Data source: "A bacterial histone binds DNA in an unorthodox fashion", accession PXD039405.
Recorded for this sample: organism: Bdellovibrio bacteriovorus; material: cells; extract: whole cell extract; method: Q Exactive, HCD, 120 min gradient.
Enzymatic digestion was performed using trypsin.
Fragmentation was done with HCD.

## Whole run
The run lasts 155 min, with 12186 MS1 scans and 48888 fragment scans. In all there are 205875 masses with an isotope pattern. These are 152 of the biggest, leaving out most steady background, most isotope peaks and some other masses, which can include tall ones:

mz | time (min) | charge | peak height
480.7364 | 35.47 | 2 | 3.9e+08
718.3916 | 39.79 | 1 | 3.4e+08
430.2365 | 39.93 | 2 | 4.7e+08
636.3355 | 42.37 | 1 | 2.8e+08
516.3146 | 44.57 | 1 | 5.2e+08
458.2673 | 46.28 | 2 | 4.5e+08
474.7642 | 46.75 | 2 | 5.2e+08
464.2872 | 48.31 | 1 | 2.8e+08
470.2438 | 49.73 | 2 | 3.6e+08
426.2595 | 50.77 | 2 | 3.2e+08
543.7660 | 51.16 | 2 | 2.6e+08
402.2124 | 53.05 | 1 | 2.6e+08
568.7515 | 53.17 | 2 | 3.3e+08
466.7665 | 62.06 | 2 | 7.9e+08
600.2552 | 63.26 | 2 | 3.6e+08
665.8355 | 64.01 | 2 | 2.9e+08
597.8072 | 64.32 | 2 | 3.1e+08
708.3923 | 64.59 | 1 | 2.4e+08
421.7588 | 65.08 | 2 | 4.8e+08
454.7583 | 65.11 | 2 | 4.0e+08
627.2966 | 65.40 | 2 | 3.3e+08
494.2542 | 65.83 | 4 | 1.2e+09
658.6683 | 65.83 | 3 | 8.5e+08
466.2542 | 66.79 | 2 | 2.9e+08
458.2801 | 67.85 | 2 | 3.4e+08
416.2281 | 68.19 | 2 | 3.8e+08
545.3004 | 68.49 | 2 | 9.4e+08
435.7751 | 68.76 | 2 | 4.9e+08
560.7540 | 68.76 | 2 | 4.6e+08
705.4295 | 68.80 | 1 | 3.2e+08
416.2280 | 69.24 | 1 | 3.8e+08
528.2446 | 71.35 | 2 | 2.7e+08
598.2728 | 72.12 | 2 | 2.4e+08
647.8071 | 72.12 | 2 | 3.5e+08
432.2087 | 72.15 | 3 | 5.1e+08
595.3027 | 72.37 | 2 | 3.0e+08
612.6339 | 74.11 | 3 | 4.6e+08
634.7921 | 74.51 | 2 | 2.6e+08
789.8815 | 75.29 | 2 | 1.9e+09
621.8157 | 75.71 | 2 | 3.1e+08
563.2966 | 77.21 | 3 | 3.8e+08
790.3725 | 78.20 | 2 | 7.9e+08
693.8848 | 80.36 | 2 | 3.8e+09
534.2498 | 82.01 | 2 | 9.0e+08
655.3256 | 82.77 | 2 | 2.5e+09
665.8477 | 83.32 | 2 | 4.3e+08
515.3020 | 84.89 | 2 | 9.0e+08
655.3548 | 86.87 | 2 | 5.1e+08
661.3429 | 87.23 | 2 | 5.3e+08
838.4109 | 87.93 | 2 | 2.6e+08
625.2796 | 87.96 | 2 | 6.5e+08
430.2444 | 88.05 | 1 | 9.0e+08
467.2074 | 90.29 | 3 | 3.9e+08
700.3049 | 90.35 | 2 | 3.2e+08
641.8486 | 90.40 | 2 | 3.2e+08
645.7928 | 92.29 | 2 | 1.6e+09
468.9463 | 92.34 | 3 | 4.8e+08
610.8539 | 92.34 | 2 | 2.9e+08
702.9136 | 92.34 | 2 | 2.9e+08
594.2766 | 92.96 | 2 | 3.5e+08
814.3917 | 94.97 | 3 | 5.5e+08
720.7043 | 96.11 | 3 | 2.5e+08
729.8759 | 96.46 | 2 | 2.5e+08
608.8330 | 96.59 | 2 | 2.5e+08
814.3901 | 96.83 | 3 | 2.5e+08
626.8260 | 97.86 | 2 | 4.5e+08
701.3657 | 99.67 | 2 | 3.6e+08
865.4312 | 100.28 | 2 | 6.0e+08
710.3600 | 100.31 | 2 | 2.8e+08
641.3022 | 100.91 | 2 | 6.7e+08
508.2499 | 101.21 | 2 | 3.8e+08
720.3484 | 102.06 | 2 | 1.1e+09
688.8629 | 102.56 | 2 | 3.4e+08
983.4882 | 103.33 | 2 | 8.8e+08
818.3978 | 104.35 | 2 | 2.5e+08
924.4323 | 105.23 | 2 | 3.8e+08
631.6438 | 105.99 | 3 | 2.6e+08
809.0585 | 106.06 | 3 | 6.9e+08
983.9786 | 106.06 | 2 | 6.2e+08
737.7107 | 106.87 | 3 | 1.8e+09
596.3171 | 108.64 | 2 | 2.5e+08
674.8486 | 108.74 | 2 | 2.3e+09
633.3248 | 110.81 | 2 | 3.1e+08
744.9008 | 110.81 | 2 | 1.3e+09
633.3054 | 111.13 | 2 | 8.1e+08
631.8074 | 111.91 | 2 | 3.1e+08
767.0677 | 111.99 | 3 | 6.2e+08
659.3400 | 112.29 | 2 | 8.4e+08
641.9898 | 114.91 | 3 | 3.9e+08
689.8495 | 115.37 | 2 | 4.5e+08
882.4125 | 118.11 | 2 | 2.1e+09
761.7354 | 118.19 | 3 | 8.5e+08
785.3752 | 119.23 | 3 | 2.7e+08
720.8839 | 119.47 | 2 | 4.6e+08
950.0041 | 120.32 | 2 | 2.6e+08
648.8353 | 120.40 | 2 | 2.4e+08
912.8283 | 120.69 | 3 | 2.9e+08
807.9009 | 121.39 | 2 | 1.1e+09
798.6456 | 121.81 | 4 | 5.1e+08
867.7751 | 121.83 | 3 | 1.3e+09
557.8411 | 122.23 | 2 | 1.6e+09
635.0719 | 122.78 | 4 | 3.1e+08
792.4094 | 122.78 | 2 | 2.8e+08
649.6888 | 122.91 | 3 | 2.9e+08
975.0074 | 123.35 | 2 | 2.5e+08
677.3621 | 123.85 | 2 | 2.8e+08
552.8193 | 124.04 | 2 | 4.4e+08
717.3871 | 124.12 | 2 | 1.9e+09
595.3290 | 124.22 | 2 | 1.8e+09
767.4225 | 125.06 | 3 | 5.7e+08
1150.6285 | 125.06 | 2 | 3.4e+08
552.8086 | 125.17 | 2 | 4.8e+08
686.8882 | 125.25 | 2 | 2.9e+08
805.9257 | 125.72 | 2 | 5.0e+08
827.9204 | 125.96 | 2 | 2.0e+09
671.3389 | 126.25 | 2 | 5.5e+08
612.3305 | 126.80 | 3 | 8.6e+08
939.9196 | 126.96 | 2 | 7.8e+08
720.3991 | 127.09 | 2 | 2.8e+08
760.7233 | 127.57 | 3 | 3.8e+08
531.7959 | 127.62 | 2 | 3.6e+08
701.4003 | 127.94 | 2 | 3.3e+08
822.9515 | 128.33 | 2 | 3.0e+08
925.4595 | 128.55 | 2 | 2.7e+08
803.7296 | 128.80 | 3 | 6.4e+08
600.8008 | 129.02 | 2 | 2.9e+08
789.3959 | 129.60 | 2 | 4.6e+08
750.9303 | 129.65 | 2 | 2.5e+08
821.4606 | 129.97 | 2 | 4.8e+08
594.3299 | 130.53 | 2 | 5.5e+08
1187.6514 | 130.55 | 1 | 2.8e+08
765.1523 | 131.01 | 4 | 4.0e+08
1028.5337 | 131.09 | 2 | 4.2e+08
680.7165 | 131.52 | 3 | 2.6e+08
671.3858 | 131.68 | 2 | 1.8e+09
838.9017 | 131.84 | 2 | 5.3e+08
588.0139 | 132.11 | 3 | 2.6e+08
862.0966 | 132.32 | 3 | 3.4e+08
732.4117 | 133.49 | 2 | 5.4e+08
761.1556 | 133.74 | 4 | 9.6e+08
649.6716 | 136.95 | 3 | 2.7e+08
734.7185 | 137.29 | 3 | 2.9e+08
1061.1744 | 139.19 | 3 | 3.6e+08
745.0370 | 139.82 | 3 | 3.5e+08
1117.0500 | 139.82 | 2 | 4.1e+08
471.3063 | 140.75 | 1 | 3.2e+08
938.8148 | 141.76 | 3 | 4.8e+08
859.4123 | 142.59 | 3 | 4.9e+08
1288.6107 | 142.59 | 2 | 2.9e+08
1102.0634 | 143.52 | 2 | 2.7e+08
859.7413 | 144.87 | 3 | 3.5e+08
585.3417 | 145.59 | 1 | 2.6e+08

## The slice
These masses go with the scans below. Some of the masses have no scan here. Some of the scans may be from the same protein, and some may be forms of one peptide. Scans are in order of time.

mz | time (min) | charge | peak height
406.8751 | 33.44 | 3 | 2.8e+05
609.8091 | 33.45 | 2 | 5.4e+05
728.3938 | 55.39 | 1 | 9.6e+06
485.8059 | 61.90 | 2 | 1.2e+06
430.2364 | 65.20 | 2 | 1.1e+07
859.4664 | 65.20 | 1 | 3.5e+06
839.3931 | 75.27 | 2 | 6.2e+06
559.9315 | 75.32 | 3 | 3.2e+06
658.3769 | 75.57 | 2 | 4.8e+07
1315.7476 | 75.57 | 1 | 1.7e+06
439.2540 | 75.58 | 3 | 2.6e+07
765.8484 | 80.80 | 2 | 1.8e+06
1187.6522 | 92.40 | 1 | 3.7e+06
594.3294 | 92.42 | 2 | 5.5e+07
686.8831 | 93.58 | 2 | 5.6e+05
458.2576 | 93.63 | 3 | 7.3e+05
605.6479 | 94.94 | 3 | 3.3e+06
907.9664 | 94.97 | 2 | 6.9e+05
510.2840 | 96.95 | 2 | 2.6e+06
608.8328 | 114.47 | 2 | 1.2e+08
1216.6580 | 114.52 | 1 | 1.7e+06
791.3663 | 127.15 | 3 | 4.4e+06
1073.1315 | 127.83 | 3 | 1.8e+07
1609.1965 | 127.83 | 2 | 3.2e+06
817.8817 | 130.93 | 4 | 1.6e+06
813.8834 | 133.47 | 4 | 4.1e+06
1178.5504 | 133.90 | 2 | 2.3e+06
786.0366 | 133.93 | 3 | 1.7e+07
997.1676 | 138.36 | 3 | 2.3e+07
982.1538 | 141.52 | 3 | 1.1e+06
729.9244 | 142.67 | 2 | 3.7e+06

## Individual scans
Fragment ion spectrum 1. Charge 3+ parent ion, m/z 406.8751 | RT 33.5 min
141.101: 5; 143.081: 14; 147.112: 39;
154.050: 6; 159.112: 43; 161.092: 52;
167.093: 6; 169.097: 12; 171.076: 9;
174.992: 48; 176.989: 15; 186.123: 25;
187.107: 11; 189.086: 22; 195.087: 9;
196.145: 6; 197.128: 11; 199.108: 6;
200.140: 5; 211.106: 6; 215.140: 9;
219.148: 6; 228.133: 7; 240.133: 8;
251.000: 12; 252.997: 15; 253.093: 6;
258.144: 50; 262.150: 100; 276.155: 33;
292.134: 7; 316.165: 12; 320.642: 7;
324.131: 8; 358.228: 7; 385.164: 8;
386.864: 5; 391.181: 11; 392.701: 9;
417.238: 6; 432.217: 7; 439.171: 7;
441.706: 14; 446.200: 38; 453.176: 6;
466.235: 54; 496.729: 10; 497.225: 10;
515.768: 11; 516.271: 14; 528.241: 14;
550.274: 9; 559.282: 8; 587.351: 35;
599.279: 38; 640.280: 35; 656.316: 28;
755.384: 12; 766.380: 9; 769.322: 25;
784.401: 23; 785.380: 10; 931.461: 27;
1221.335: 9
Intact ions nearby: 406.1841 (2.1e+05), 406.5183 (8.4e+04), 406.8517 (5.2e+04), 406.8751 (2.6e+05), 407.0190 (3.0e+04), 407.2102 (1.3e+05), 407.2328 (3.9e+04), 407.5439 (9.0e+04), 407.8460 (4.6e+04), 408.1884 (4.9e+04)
Peptide matches:
  TSVFK(cam)AHDEK	0.90
Identified fragments: y1 +K = 147.112, y2 +E = 276.155, y3 +D = 391.181, y4 +H = 528.241, y5 +A = 599.279, y6 +K(cam) = 784.401, y6 2+ = 392.701, y7 +F = 931.461, y7 2+ = 466.235, y8 2+ +V = 515.768, y9 2+ +S = 559.282, b2 +TS = 189.086, y2-H2O = 258.144, y6-H2O = 766.380, y9-H2O 2+ = 550.274, b2-H2O = 171.076, a2 = 161.092, int. AHD = 324.131

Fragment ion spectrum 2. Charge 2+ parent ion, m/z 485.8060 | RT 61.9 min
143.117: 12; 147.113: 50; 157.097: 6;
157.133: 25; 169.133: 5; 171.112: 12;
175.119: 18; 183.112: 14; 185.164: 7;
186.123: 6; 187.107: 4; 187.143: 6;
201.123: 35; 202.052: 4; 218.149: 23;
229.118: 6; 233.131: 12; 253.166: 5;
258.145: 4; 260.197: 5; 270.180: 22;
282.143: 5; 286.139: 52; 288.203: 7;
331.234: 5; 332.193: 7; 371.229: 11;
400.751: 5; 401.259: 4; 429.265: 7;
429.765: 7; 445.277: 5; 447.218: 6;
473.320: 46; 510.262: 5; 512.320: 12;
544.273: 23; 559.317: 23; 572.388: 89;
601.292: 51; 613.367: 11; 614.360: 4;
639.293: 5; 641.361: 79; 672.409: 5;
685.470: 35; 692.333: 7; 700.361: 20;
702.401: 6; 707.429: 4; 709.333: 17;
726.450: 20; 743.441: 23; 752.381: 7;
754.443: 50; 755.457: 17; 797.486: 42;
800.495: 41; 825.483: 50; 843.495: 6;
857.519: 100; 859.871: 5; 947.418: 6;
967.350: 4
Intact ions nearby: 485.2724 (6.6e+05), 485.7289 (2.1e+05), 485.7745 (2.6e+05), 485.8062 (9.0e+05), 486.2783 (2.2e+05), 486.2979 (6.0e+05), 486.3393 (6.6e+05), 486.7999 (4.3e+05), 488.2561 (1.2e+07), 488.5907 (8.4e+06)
Peptide matches:
  IGDIVK(cam)IR	0.90
Identified fragments: y1 +R = 175.119, y2 +I = 288.203, y3 +K(cam) = 473.320, y4 +V = 572.388, y5 +I = 685.470, y6 +D = 800.495, y6 2+ = 400.751, y7 +G = 857.519, y7 2+ = 429.265, b2 +IG = 171.112, b3 +D = 286.139, a2 = 143.117, a3 = 258.145, y7 2+ iso1 = 429.765

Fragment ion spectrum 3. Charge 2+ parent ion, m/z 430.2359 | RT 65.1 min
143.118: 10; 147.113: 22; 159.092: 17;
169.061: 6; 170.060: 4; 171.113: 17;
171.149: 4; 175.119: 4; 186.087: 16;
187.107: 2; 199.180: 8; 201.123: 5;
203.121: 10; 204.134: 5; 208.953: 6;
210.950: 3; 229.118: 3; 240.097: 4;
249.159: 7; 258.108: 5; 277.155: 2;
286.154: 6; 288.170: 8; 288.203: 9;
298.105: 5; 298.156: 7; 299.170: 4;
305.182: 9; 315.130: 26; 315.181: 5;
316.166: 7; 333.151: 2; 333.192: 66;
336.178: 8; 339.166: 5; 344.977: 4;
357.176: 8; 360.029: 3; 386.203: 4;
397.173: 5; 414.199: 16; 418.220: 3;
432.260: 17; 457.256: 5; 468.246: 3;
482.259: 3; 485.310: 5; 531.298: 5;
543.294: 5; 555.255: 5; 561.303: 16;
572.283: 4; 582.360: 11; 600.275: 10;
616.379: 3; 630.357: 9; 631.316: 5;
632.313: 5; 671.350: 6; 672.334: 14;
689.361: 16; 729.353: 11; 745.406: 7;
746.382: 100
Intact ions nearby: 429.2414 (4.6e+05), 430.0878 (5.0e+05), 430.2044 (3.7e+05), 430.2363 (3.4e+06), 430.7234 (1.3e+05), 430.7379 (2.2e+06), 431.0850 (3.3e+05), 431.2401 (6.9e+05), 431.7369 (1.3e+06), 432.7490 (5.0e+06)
Peptide matches:
  LGQEVWK	0.99
Identified fragments: y1 +K = 147.113, y2 +W = 333.192, y3 +V = 432.260, y4 +E = 561.303, y5 +Q = 689.361, y6 +G = 746.382, b2 +LG = 171.113, b3 +Q = 299.170, y2-H2O = 315.181, y2-NH3 = 316.166, y4-H2O = 543.294, y5-H2O = 671.350, y5-NH3 = 672.334, y5-H2O 2+ = 336.178, y6-NH3 = 729.353, a2 = 143.118, int. GQ = 186.087, int. EV-CO = 201.123, int. EV = 229.118, int. QE-H2O = 240.097, int. QE = 258.108, int. VW = 286.154, int. GQE = 315.130, int. QEV-H2O = 339.166, int. QEV = 357.176, int. GQEV = 414.199, Imm-W = 159.092

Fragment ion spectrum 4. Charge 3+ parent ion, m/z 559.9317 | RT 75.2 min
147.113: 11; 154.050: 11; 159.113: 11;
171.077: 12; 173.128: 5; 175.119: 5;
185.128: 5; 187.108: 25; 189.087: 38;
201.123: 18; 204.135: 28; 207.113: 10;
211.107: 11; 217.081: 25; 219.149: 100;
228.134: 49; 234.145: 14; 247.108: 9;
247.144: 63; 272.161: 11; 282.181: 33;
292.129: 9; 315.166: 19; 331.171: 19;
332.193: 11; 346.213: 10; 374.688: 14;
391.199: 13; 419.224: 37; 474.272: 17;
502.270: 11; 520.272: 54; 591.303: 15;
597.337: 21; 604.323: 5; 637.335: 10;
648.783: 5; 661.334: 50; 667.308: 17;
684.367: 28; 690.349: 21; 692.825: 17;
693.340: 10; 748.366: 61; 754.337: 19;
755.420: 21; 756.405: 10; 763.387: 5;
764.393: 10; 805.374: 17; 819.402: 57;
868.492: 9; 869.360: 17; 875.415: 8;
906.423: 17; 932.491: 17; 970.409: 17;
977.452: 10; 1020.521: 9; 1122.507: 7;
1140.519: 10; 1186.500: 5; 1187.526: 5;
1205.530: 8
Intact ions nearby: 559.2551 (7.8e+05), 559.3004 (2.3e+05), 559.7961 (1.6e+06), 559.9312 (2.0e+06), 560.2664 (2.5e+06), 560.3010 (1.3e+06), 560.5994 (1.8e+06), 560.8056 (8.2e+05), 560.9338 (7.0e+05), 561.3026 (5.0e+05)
Peptide matches:
  FVVQYATDSM(ox)TSQGK	0.99
Identified fragments: y1 +K = 147.113, y2 +G = 204.135, y3 +Q = 332.193, y4 +S = 419.224, y5 +T = 520.272, y6 +M(ox) = 667.308, y7 +S = 754.337, y8 +D = 869.360, y9 +T = 970.409, b2 +FV = 247.144, b3 +V = 346.213, b4 +Q = 474.272, b5 +Y = 637.335, y2-NH3 = 187.108, y3-NH3 = 315.166, y8-CH4SO = 805.374, y10-CH4SO = 977.452, y11-CH4SO = 1140.519, y11-H2O = 1186.500, b8-H2O = 906.423, a2 = 219.149, int. TS-H2O = 171.077, int. TS = 189.087, int. TD = 217.081, int. VQ = 228.134, int. QY = 292.129, int. VQY = 391.199

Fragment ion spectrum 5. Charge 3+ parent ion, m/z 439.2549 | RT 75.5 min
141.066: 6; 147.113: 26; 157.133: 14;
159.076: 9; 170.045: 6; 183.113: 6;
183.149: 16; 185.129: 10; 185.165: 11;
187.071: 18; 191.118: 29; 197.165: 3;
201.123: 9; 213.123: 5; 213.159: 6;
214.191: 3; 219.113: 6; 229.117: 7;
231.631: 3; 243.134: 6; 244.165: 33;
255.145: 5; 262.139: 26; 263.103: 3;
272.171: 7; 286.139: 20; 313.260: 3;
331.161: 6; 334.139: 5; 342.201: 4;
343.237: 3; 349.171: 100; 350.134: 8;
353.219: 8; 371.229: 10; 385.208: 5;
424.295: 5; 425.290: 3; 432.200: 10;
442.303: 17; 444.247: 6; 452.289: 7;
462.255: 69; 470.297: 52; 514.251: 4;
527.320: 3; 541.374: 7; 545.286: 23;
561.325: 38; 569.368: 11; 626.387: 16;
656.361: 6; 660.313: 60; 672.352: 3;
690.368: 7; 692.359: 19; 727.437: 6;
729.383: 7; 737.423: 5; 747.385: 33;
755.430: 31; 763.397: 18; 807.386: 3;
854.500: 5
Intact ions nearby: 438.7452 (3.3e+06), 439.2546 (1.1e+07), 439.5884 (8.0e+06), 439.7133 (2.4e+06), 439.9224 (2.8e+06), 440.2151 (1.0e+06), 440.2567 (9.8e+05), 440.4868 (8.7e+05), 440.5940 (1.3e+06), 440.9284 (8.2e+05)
Peptide matches:
  KIEVVGEVISDK	0.99
Identified fragments: y1 +K = 147.113, y2 +D = 262.139, y3 +S = 349.171, y4 +I = 462.255, y4 2+ = 231.631, y5 +V = 561.325, y6 +E = 690.368, y7 +G = 747.385, b3 +KIE = 371.229, b4 +V = 470.297, b5 +V = 569.368, b6 +G = 626.387, b7 +E = 755.430, b8 +V = 854.500, y3-H2O = 331.161, y4-H2O = 444.247, y6-H2O = 672.352, y7-H2O = 729.383, b3-H2O = 353.219, b4-H2O = 452.289, b7-H2O = 737.423, a2 = 214.191, a3 = 343.237, a4 = 442.303, a5 = 541.374, a7 = 727.437, int. GE-CO = 159.076, int. IS-H2O = 183.113, int. VI-CO = 185.165, int. GE = 187.071, int. IS = 201.123, int. VI = 213.159, int. EV = 229.117, int. IE = 243.134, int. VGE = 286.139, int. IEV = 342.201, int. EVVG = 385.208

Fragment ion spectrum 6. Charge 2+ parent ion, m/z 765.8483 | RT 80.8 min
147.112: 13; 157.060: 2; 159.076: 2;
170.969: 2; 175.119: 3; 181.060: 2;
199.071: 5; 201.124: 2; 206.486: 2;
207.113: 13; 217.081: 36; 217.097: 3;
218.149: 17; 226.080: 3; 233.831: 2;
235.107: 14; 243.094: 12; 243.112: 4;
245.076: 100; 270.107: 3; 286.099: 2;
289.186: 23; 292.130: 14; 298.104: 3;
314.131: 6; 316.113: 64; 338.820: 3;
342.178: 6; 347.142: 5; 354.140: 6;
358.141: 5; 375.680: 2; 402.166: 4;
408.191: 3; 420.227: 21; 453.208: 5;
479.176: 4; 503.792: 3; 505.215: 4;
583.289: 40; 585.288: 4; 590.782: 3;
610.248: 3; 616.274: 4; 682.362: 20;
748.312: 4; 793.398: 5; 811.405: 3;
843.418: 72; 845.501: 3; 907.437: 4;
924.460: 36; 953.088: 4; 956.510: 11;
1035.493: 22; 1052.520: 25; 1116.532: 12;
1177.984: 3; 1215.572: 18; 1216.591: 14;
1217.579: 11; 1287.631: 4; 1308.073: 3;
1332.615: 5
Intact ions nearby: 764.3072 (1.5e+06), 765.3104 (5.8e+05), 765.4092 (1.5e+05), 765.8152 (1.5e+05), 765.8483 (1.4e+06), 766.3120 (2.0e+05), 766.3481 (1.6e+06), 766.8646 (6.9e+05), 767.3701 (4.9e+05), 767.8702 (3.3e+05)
Peptide matches:
  DEAYQNQVYMAAK	0.99
Identified fragments: y1 +K = 147.112, y2 +A = 218.149, y3 +A = 289.186, y4 +M = 420.227, y5 +Y = 583.289, y6 +V = 682.362, y8 +NQ = 924.460, y9 +Q = 1052.520, y10 +Y = 1215.572, b2 +DE = 245.076, b3 +A = 316.113, b4 +Y = 479.176, y2-NH3 = 201.124, y8-NH3 = 907.437, y9-NH3 = 1035.493, b3-H2O = 298.104, a2 = 217.081, int. AY-CO = 207.113, int. AY = 235.107, int. YQ = 292.130, int. NQV = 342.178

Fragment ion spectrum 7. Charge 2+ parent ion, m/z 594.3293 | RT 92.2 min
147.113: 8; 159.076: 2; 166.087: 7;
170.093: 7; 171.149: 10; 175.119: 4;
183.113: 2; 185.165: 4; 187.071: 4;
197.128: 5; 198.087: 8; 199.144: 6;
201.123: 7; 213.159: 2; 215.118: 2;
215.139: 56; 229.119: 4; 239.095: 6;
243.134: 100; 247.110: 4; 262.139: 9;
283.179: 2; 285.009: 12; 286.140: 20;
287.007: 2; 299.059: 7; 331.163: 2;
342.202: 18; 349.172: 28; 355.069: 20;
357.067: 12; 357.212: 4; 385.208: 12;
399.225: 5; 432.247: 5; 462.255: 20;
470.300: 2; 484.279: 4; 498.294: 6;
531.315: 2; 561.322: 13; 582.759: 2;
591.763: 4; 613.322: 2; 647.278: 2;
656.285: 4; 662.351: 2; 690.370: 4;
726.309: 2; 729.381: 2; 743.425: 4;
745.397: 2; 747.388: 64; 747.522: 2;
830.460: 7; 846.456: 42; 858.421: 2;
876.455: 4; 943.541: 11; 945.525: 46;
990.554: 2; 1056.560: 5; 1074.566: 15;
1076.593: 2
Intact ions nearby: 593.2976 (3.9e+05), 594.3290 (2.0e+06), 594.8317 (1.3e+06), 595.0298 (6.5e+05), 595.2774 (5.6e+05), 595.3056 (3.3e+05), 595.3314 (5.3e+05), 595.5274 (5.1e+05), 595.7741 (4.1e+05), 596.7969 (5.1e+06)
Against scan 5, this peptide measures about 128.10 Da lighter. Recurring here: that scan's y1, y2, y3, y4, y5, y6 and y7. Moved by the same mass: that scan's b3 to 243.134 (b2 here), b4 to 342.202 (b3 here), b6 to 498.294 (b5 here).
Peptide matches:
  IEVVGEVISDK	0.99
Identified fragments: y1 +K = 147.113, y2 +D = 262.139, y3 +S = 349.172, y4 +I = 462.255, y5 +V = 561.322, y6 +E = 690.370, y7 +G = 747.388, y8 +V = 846.456, y9 +V = 945.525, y10 +E = 1074.566, b2 +IE = 243.134, b3 +V = 342.202, b5 +VG = 498.294, y3-H2O = 331.163, y7-H2O = 729.381, y10-H2O = 1056.560, a2 = 215.139, a5 = 470.300, int. GE-CO = 159.076, int. VV-CO = 171.149, int. IS-H2O = 183.113, int. VI-CO = 185.165, int. GE = 187.071, int. VV = 199.144, int. IS = 201.123, int. VI = 213.159, int. EV = 229.119, int. VGE = 286.140, int. EVVG = 385.208, int. GEVI = 399.225

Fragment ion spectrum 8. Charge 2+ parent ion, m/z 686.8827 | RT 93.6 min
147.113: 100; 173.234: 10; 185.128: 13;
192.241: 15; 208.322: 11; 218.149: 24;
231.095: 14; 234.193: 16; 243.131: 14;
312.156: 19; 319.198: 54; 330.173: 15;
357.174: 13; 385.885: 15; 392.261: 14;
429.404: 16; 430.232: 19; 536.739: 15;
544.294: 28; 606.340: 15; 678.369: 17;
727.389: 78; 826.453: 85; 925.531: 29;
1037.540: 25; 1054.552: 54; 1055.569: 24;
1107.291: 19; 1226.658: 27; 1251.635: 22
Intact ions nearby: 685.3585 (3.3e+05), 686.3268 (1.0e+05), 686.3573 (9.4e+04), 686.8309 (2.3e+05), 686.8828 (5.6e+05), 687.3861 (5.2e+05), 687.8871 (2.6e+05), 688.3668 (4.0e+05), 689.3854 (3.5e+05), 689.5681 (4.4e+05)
Peptide matches:
  RWALAEVVETAK	0.99
Identified fragments: y1 +K = 147.113, y2 +A = 218.149, y3 +T = 319.198, b6 = 727.389, b7 +V = 826.453, b8 +V = 925.531, b9 +E = 1054.552, b11 +TA = 1226.658, y4-H2O = 430.232, b9-NH3 = 1037.540, prec-NH3 2+ = 678.369, int. AL = 185.128, int. ET = 231.095

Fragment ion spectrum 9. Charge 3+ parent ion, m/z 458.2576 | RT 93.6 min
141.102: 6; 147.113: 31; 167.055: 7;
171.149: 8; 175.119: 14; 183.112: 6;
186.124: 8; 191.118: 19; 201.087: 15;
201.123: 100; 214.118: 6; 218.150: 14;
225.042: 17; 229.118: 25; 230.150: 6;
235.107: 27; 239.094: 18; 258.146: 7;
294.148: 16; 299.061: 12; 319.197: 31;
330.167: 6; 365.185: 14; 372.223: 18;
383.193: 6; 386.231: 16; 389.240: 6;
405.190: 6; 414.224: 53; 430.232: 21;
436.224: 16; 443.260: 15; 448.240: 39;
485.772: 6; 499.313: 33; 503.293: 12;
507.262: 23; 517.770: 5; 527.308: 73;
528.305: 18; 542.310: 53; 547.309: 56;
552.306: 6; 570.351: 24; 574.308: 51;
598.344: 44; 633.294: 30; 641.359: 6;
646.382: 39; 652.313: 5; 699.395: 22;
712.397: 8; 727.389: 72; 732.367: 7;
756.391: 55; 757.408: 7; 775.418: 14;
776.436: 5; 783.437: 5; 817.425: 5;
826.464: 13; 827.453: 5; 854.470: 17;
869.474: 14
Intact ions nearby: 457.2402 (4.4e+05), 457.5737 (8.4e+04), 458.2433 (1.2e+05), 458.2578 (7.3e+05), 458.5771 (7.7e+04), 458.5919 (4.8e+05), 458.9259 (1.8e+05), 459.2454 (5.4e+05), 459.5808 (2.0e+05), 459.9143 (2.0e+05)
The same neutral mass as scan 8, at another charge and at about the same time. The peaks in common include scan 8's b6, b7, y1, y2 and y3.
Peptide matches:
  RWALAEVVETAK	0.99
Identified fragments: y1 +K = 147.113, y2 +A = 218.150, y3 +T = 319.197, y4 +E = 448.240, y5 +V = 547.309, y6 +V = 646.382, y7 +E = 775.418, b3 +RWA = 414.224, b4 +L = 527.308, b5 +A = 598.344, b6 +E = 727.389, b7 +V = 826.464, y2-NH3 = 201.123, y4-H2O = 430.232, y7-H2O = 757.408, a3 = 386.231, a4 = 499.313, a5 = 570.351, a6 = 699.395, int. AE = 201.087, int. EV = 229.118, int. VET = 330.167

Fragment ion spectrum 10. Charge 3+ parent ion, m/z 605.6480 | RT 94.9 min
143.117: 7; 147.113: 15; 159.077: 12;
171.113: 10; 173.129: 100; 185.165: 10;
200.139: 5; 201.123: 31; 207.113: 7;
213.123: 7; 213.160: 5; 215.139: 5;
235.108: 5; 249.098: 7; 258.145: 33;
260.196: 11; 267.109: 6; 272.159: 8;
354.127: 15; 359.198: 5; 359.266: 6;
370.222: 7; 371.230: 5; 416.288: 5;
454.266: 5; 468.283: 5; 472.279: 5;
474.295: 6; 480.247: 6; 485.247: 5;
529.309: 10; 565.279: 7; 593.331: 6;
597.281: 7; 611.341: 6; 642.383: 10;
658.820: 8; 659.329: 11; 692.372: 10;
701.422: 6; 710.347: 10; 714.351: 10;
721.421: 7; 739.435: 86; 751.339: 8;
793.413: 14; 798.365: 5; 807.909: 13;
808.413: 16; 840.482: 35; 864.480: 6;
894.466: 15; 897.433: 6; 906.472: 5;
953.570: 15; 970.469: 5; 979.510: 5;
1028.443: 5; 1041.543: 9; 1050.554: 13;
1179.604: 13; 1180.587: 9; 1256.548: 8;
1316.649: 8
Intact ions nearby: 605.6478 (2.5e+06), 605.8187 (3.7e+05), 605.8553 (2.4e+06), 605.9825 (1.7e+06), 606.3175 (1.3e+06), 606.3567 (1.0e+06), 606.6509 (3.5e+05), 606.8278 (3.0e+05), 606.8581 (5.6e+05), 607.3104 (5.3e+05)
Peptide matches:
  SLAVQHEADYNLDVLK	0.99
Identified fragments: y1 +K = 147.113, y2 +L = 260.196, y3 +V = 359.266, y4 +D = 474.295, y6 +NL = 701.422, y7 +Y = 864.480, y8 +D = 979.510, y9 +A = 1050.554, y10 +E = 1179.604, y11 +H = 1316.649, y11 2+ = 658.820, y14 2+ +AVQ = 807.909, b2 +SL = 201.123, b3 +A = 272.159, b4 +V = 371.230, y12-NH3 2+ = 714.351, a2 = 173.129, y14 2+ iso1 = 808.413
Likely also present: TGVLTPPEGVLK/2 at m/z 605.86, with b2 = 159.077, b3 = 258.145, y4 = 416.288, b5 = 472.279, y6 = 642.383, y7 = 739.435, y8 = 840.482, y9 = 953.570

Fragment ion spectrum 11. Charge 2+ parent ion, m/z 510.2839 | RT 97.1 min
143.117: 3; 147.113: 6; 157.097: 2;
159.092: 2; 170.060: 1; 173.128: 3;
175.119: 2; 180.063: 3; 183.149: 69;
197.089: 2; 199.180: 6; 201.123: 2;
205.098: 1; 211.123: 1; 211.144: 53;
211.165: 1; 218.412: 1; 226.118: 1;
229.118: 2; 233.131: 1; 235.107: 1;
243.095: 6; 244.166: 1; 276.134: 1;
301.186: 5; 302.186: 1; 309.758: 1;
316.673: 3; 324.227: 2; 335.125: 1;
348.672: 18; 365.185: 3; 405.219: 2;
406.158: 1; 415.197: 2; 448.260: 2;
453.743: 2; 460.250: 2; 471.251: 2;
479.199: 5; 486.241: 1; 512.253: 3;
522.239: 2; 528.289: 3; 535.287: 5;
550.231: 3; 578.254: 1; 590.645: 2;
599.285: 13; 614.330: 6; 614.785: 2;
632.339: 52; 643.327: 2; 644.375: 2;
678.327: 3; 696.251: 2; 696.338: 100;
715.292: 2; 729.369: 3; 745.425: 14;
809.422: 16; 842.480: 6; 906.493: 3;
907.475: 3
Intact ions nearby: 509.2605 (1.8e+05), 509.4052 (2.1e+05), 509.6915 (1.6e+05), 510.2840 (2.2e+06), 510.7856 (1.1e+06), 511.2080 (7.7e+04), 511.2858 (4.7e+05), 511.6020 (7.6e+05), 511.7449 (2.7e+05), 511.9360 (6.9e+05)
Peptide matches:
  LPLPSFM(ox)AK	0.99
Identified fragments: y1 +K = 147.113, y3 +M(ox)A = 365.185, y4 +F = 512.253, y5 +S = 599.285, y6 +P = 696.338, y6 2+ = 348.672, y7 +L = 809.422, y7 2+ = 405.219, y8 2+ +P = 453.743, b2 +LP = 211.144, b3 +L = 324.227, y2-NH3 = 201.123, y3-CH4SO = 301.186, y5-CH4SO = 535.287, y6-CH4SO = 632.339, y6-H2O = 678.327, y6-CH4SO 2+ = 316.673, y7-CH4SO = 745.425, y8-CH4SO = 842.480, a2 = 183.149, int. SF = 235.107, int. PSFM(ox) = 479.199, int. PSFM(ox)A = 550.231

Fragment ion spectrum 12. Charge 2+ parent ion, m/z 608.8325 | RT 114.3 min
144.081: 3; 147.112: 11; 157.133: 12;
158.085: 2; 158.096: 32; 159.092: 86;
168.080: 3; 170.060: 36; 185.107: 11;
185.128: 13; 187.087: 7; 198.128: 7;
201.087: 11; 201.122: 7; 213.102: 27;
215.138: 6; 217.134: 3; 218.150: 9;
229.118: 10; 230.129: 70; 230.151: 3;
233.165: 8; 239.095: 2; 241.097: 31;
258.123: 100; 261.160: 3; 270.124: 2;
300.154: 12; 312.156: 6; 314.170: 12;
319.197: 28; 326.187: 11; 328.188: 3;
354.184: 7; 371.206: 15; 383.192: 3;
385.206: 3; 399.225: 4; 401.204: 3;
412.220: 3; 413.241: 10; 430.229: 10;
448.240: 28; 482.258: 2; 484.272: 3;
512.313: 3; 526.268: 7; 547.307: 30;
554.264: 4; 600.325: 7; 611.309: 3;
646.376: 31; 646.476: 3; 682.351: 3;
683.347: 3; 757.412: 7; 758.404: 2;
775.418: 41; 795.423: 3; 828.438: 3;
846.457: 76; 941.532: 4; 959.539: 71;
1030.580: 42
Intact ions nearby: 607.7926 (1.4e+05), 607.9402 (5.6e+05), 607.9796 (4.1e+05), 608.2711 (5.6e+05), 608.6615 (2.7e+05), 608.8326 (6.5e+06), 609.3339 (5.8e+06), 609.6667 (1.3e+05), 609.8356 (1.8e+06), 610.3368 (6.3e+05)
Against scan 8, this peptide measures about 156.10 Da lighter. The peaks in common include that scan's y1, y2 and y3.
Peptide matches:
  WALAEVVETAK	0.99
Identified fragments: y1 +K = 147.112, y2 +A = 218.150, y3 +T = 319.197, y4 +E = 448.240, y5 +V = 547.307, y6 +V = 646.376, y7 +E = 775.418, y8 +A = 846.457, y9 +L = 959.539, y10 +A = 1030.580, b2 +WA = 258.123, b3 +L = 371.206, y2-NH3 = 201.122, y4-H2O = 430.229, y7-H2O = 757.412, y8-H2O = 828.438, y9-H2O = 941.532, a2 = 230.129, int. AL-CO = 157.133, int. AL = 185.128, int. AE = 201.087, int. EV = 229.118, int. AEV = 300.154, int. LAE = 314.170, int. EVV = 328.188, int. ALAE = 385.206, int. AEVV = 399.225, int. VETA = 401.204, int. LAEV = 413.241, Imm-W = 159.092

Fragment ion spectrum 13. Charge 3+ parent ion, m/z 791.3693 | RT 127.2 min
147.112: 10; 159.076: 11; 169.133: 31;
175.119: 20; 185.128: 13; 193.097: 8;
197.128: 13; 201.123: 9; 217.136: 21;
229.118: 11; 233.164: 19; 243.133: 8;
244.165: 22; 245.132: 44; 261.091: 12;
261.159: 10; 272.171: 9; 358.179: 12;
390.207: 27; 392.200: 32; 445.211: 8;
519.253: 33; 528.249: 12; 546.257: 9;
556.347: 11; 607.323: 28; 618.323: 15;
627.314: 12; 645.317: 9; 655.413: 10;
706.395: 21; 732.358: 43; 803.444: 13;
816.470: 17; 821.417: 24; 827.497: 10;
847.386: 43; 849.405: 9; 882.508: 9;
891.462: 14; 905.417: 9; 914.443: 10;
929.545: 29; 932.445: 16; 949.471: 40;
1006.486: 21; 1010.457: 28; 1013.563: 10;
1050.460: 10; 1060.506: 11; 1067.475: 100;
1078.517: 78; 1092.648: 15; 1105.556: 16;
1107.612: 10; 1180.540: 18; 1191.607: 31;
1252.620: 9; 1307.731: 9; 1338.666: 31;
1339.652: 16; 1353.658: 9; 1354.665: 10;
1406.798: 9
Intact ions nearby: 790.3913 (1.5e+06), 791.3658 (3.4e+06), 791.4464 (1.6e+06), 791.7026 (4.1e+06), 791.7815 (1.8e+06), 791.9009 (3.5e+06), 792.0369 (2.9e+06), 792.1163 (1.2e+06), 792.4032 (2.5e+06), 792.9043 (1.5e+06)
Peptide matches:
  WTPIM(ox)STVMEIGYDNVESQR	0.98
Identified fragments: y1 +R = 175.119, y3 +SQ = 390.207, y4 +E = 519.253, y5 +V = 618.323, y6 +N = 732.358, y7 +D = 847.386, y8 +Y = 1010.457, y9 +G = 1067.475, y10 +I = 1180.540, b5 = 645.317, b8 +STV = 932.445, y6-NH3 2+ = 358.179, y9-NH3 = 1050.460, b8-H2O = 914.443, int. PIM(ox)S = 445.211, int. PIM(ox)ST = 546.257

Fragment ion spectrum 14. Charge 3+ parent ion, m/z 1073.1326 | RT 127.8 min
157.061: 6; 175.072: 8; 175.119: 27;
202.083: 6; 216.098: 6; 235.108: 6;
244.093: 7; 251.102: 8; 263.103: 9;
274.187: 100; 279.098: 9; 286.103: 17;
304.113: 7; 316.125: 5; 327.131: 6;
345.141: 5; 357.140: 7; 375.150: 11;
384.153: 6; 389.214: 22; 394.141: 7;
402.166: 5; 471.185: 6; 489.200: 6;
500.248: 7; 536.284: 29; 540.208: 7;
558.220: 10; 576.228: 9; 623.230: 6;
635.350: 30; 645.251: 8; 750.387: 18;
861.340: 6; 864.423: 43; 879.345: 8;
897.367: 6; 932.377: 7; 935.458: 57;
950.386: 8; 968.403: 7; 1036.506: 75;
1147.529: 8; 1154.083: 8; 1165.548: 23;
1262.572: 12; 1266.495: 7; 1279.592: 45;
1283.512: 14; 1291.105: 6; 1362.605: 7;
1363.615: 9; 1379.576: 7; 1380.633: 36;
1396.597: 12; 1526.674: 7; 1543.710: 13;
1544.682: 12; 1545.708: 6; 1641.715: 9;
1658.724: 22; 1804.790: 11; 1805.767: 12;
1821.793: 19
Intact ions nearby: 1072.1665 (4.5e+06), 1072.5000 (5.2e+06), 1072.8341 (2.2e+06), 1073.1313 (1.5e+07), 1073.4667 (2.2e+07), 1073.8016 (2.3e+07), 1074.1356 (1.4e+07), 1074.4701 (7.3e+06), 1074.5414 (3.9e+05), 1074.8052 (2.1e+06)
Peptide matches:
  SSEAGGSSSFASNNIYDYTNETANDVFDVR	0.99
Identified fragments: y1 +R = 175.119, y2 +V = 274.187, y3 +D = 389.214, y4 +F = 536.284, y5 +V = 635.350, y6 +D = 750.387, y7 +N = 864.423, y8 +A = 935.458, y9 +T = 1036.506, y10 +E = 1165.548, y11 +N = 1279.592, y12 +T = 1380.633, y13 +Y = 1543.710, y14 +D = 1658.724, y15 +Y = 1821.793, b2 +SS = 175.072, b3 +E = 304.113, b4 +A = 375.150, b6 +GG = 489.200, b7 +S = 576.228, b10 +SSF = 897.367, b11 +A = 968.403, b14 +SNN = 1283.512, b15 +I = 1396.597, y10-H2O = 1147.529, y11-NH3 = 1262.572, y12-NH3 = 1363.615, y13-NH3 = 1526.674, y14-NH3 = 1641.715, b2-H2O = 157.061, b3-H2O = 286.103, b4-H2O = 357.140, b6-H2O = 471.185, b7-H2O = 558.220, b8-H2O = 645.251, b10-H2O = 879.345, b11-H2O = 950.386, b14-NH3 = 1266.495, b15-NH3 = 1379.576, int. SN = 202.083, int. TN = 216.098, int. SF = 235.108, int. NE = 244.093, int. YD-CO = 251.102, int. FD = 263.103, int. YD = 279.098, int. SNN = 316.125, int. TNE-H2O = 327.131, int. TNE = 345.141

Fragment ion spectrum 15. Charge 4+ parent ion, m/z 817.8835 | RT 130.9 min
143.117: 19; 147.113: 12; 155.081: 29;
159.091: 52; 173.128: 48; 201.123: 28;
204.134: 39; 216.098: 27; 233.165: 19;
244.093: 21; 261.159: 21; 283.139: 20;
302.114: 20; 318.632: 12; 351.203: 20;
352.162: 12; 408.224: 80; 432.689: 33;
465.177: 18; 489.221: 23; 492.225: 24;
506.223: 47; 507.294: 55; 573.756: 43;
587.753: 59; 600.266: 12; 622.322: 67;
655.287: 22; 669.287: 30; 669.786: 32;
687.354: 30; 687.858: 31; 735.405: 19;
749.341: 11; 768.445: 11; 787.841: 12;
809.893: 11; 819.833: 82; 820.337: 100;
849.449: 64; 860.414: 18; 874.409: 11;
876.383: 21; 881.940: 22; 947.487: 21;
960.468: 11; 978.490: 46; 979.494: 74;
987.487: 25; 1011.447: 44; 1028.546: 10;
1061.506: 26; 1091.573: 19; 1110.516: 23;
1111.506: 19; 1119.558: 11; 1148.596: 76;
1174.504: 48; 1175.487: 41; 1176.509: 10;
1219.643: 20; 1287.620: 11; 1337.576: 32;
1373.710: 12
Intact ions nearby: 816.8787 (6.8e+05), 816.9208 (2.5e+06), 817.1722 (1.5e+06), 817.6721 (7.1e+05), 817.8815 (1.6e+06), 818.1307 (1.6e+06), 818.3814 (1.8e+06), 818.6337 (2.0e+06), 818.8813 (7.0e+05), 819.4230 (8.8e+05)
Peptide matches:
  HDVHM(ox)IDFYYWDISGPGAGLENIDVGFGK	0.99
Identified fragments: y1 +K = 147.113, y2 +G = 204.134, y3 +F = 351.203, y4 +G = 408.224, y5 +V = 507.294, y6 +D = 622.322, y7 +I = 735.405, y8 +N = 849.449, y9 +E = 978.490, y10 +L = 1091.573, y11 +G = 1148.596, y12 +A = 1219.643, y14 +PG = 1373.710, y14 2+ = 687.354, b3 +HDV = 352.162, b4 +H = 489.221, b5 2+ +M(ox) = 318.632, b6 +I = 749.341, b7 2+ +D = 432.689, b8 +F = 1011.447, b8 2+ = 506.223, b9 +Y = 1174.504, b9 2+ = 587.753, b10 +Y = 1337.576, b10 2+ = 669.287, b12 2+ +WD = 819.833, b13 2+ +I = 876.383, y9-H2O = 960.468, int. GP = 155.081, int. IS-CO = 173.128, int. IS = 201.123, int. EN-CO = 216.098, int. EN = 244.093, int. GPGA = 283.139, int. WD = 302.114, int. YWD = 465.177, Imm-W = 159.091, b10 2+ iso1 = 669.786, y14 2+ iso1 = 687.858, b12 2+ iso1 = 820.337

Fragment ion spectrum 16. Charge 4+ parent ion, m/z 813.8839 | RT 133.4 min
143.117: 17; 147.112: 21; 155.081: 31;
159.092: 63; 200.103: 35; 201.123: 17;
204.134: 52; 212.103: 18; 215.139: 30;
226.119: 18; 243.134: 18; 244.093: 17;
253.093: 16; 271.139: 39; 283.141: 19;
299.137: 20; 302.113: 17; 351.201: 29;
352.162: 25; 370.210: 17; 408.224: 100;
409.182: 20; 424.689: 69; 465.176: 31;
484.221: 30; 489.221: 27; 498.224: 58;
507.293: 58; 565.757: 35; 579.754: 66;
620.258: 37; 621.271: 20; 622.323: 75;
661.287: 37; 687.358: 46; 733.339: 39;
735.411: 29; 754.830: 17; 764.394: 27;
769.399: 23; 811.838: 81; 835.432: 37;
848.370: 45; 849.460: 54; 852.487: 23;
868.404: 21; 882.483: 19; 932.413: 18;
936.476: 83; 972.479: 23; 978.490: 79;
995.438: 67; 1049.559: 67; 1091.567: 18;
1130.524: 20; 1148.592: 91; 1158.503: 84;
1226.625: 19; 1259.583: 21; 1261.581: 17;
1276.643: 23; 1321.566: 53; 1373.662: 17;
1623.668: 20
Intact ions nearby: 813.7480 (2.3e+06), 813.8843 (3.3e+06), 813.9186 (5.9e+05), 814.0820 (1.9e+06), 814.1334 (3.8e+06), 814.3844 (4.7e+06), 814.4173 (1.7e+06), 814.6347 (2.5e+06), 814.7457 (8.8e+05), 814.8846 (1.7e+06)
Compared with scan 15, this peptide measures about 16.00 Da lighter. Shared peaks include that scan's y4, y5, y6, y7, y9, y10, y11 and y14 2+. Moved by the same mass, divided by the ion's charge: scan 15's b6 to 733.339, b7 2+ to 424.689, b8 to 995.438, b8 2+ to 498.224, b9 to 1158.503.
Peptide matches:
  HDVHMIDFYYWDISGPGAGLENIDVGFGK	0.99
Identified fragments: y1 +K = 147.112, y2 +G = 204.134, y3 +F = 351.201, y4 +G = 408.224, y5 +V = 507.293, y6 +D = 622.323, y7 +I = 735.411, y9 +EN = 978.490, y10 +L = 1091.567, y11 +G = 1148.592, y13 +GA = 1276.643, y14 2+ +P = 687.358, b2 +HD = 253.093, b3 +V = 352.162, b4 +H = 489.221, b5 +M = 620.258, b6 +I = 733.339, b7 +D = 848.370, b7 2+ = 424.689, b8 +F = 995.438, b8 2+ = 498.224, b9 +Y = 1158.503, b9 2+ = 579.754, b10 +Y = 1321.566, b10 2+ = 661.287, b12 2+ +WD = 811.838, int. GP = 155.081, int. IS = 201.123, int. GPG = 212.103, int. LE-CO = 215.139, int. PGA = 226.119, int. LE = 243.134, int. EN = 244.093, int. GPGA = 283.141, int. SGPG = 299.137, int. WD = 302.113, int. YWD = 465.176, Imm-W = 159.092

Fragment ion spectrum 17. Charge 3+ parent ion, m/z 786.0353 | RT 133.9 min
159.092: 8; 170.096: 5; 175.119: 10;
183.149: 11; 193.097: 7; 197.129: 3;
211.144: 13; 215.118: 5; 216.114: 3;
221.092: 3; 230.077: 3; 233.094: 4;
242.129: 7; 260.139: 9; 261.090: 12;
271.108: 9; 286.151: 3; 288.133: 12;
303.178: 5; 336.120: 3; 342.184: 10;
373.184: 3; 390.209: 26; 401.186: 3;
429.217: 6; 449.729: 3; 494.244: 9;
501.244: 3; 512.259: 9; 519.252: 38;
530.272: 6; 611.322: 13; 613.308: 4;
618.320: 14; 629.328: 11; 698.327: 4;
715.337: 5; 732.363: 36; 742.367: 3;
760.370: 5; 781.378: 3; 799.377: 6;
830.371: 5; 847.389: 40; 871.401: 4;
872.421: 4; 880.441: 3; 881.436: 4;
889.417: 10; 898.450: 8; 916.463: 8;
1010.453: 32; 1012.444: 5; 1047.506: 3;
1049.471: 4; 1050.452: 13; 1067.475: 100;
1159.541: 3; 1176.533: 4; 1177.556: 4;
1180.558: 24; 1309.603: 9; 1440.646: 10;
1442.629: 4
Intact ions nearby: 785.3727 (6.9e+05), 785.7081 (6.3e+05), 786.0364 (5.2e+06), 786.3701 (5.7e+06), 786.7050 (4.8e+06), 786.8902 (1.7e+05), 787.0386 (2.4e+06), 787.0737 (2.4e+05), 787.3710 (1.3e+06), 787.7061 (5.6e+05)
Relative to scan 13, this peptide measures about 16.00 Da lighter. Recurring here: that scan's y3, y4, y5, y6, y7, y8, y9 and y10. Shifted by that mass: that scan's b8 to 916.463.
Peptide matches:
  WTPIMSTVMEIGYDNVESQR	0.99
Identified fragments: y1 +R = 175.119, y2 +Q = 303.178, y3 +S = 390.209, y4 +E = 519.252, y5 +V = 618.320, y6 +N = 732.363, y7 +D = 847.389, y8 +Y = 1010.453, y9 +G = 1067.475, y10 +I = 1180.558, y11 +E = 1309.603, y12 +M = 1440.646, b2 +WT = 288.133, b8 = 916.463, b9 +M = 1047.506, b10 +E = 1176.533, y2-NH3 = 286.151, y3-NH3 = 373.184, y4-H2O = 501.244, y6-NH3 = 715.337, y7-NH3 = 830.371, y9-H2O = 1049.471, y9-NH3 = 1050.452, b6-H2O = 698.327, b7-H2O = 799.377, b8-H2O = 898.450, a2 = 260.139, int. PI-CO = 183.149, int. GY-CO = 193.097, int. PI = 211.144, int. GY = 221.092, int. DN = 230.077, int. ME-CO = 233.094, int. ME = 261.090, int. GYD = 336.120, int. PIM = 342.184, int. PIMS = 429.217, int. PIMSTV = 629.328, Imm-W = 159.092

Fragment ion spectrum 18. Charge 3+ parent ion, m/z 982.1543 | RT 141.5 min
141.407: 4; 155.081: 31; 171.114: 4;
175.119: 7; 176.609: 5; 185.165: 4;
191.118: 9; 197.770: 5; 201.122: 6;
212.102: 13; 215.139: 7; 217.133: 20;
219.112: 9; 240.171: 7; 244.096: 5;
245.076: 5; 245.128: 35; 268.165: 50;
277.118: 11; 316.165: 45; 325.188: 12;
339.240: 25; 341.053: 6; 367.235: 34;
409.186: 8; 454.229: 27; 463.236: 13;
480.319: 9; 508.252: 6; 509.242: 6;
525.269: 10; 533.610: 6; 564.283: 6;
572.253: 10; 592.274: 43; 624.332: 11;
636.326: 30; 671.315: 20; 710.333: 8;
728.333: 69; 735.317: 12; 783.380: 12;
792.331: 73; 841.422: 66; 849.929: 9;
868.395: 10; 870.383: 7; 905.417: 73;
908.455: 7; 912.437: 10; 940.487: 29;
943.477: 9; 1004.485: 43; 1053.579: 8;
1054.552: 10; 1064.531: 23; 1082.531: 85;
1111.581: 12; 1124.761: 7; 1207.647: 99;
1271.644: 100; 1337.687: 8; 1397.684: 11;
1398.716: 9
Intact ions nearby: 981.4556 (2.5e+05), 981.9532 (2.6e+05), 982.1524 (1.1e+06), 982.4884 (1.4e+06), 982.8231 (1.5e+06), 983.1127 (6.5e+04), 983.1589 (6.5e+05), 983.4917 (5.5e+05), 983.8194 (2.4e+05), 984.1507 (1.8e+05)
Peptide matches:
  LTDEPNLEAVPFAFEPGLVIGYYSM(ox)R	0.99
Identified fragments: y1 +R = 175.119, y3 +SM(ox) = 409.186, y4 +Y = 572.253, y5 +Y = 735.317, y6 +G = 792.331, y7 +I = 905.417, y8 +V = 1004.485, y11 +PGL = 1271.644, y11 2+ = 636.326, b2 +LT = 215.139, b7 = 783.380, b8 +E = 912.437, b10 +AV = 1082.531, b13 +PFA = 1397.684, y4-CH4SO = 508.252, y5-CH4SO = 671.315, y6-CH4SO = 728.333, y7-CH4SO = 841.422, y8-CH4SO = 940.487, y11-CH4SO = 1207.647, b10-H2O = 1064.531, int. AVP = 268.165, int. PFA = 316.165, int. PNL = 325.188, int. PGLV = 367.235, int. EPNL = 454.229, int. PFAF = 463.236, int. PGLVI = 480.319, int. PNLEA = 525.269, int. PFAFE = 592.274, int. PNLEAV = 624.332

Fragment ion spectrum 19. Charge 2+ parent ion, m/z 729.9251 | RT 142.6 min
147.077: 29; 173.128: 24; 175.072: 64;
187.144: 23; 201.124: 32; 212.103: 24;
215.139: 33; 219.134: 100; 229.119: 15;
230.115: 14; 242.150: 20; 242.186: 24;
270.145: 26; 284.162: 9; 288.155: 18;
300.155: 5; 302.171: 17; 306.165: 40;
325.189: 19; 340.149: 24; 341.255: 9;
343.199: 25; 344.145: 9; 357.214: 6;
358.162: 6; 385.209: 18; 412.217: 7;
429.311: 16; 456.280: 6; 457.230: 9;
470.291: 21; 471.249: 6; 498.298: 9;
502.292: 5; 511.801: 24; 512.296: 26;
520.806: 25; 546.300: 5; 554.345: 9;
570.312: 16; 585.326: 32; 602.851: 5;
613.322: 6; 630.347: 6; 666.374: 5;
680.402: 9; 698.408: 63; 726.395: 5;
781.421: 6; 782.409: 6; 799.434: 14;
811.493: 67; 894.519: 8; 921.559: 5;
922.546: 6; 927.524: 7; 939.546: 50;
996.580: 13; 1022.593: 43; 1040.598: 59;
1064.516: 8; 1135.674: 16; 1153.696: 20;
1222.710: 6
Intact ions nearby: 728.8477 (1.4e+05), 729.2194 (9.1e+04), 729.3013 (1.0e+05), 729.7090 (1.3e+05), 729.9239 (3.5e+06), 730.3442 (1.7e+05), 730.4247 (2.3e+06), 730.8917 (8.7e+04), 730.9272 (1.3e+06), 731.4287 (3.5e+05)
Peptide matches:
  IKVEDLLQTLSSL	0.99
Identified fragments: y2 +SL = 219.134, y3 +S = 306.165, b2 +IK = 242.186, b3 +V = 341.255, b5 +ED = 585.326, b6 +L = 698.408, b7 +L = 811.493, b8 +Q = 939.546, b9 +T = 1040.598, b9 2+ = 520.806, y2-H2O = 201.124, y3-H2O = 288.155, y5-H2O = 502.292, y6-H2O = 630.347, b6-H2O = 680.402, b9-H2O = 1022.593, b9-H2O 2+ = 511.801, b9-NH3 2+ = 512.296, b10-H2O = 1135.674, b11-H2O = 1222.710, int. SS-CO = 147.077, int. SS = 175.072, int. TL-CO = 187.144, int. QT-H2O = 212.103, int. TL = 215.139, int. VE = 229.119, int. QT = 230.115, int. LQ = 242.150, int. TLS-H2O = 284.162, int. TLS = 302.171, int. LQT-H2O = 325.189, int. EDL-H2O = 340.149, int. LQT = 343.199, int. VED = 344.145, int. KVE = 357.214, int. EDL = 358.162, int. LLQT = 456.280, int. VEDL = 457.230

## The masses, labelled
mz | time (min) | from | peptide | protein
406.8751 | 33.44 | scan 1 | TSVFK(cam)AHDEK | rpsQ
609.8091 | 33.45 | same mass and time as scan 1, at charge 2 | TSVFK(cam)AHDEK | rpsQ
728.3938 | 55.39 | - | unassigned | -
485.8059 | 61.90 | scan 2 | IGDIVK(cam)IR | rpsQ
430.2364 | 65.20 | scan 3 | LGQEVWK | lamB
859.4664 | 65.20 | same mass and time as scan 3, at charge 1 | LGQEVWK | lamB
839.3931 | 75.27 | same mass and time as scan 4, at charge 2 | FVVQYATDSM(ox)TSQGK | lamB
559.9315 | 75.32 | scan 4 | FVVQYATDSM(ox)TSQGK | lamB
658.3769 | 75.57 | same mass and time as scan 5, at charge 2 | KIEVVGEVISDK | rpsQ
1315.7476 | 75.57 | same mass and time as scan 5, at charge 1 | KIEVVGEVISDK | rpsQ
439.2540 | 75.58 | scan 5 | KIEVVGEVISDK | rpsQ
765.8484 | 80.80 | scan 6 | DEAYQNQVYMAAK | rpsD2
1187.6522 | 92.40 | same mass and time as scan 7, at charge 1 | IEVVGEVISDK | rpsQ
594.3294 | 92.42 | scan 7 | IEVVGEVISDK | rpsQ
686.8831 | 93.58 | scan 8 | RWALAEVVETAK | rpsQ
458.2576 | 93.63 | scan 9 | RWALAEVVETAK | rpsQ
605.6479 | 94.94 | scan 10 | SLAVQHEADYNLDVLK | Uncharacterized protein (Q6MPZ7)
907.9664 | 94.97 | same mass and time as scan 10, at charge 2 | SLAVQHEADYNLDVLK | Uncharacterized protein (Q6MPZ7)
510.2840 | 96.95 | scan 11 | LPLPSFM(ox)AK | rpsD2
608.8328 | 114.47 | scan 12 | WALAEVVETAK | rpsQ
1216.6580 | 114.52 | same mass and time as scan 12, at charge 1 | WALAEVVETAK | rpsQ
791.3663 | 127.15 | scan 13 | WTPIM(ox)STVMEIGYDNVESQR | lamB
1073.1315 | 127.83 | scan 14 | SSEAGGSSSFASNNIYDYTNETANDVFDVR | lamB
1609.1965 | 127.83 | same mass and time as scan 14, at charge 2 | SSEAGGSSSFASNNIYDYTNETANDVFDVR | lamB
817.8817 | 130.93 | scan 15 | HDVHM(ox)IDFYYWDISGPGAGLENIDVGFGK | lamB
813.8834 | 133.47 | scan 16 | HDVHMIDFYYWDISGPGAGLENIDVGFGK | lamB
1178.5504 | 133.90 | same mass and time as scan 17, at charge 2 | WTPIMSTVMEIGYDNVESQR | lamB
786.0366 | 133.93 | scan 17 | WTPIMSTVMEIGYDNVESQR | lamB
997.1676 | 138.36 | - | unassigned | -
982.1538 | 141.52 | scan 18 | LTDEPNLEAVPFAFEPGLVIGYYSM(ox)R | rpsD2
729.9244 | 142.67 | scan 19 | IKVEDLLQTLSSL | Uncharacterized protein (Q6MPZ7)

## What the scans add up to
- Scans 1, 2, 5, 7, 8, 9 and 12: 6 peptides of Small ribosomal subunit protein uS17 (rpsQ, Q6MJ23). These scans cover residues 10-21, 46-55, 60-67 and 77-88 of its 89 residues.
- Scans 3, 4, 13, 14, 15, 16 and 17: 5 peptides of Maltoporin (lamB, P02943, Escherichia coli). These scans cover residues 71-77, 135-163, 171-200, 255-269 and 341-360 of its 446 residues.
- Scans 6, 11 and 18: 3 peptides of Small ribosomal subunit protein uS4B (rpsD2, Q6MIP0). These scans cover residues 146-158, 163-171 and 182-207 of its 208 residues.
- Scans 10 and 19: 2 peptides of Uncharacterized protein (Bd0691, Q6MPZ7). These scans cover residues 135-150 and 333-345 of its 345 residues.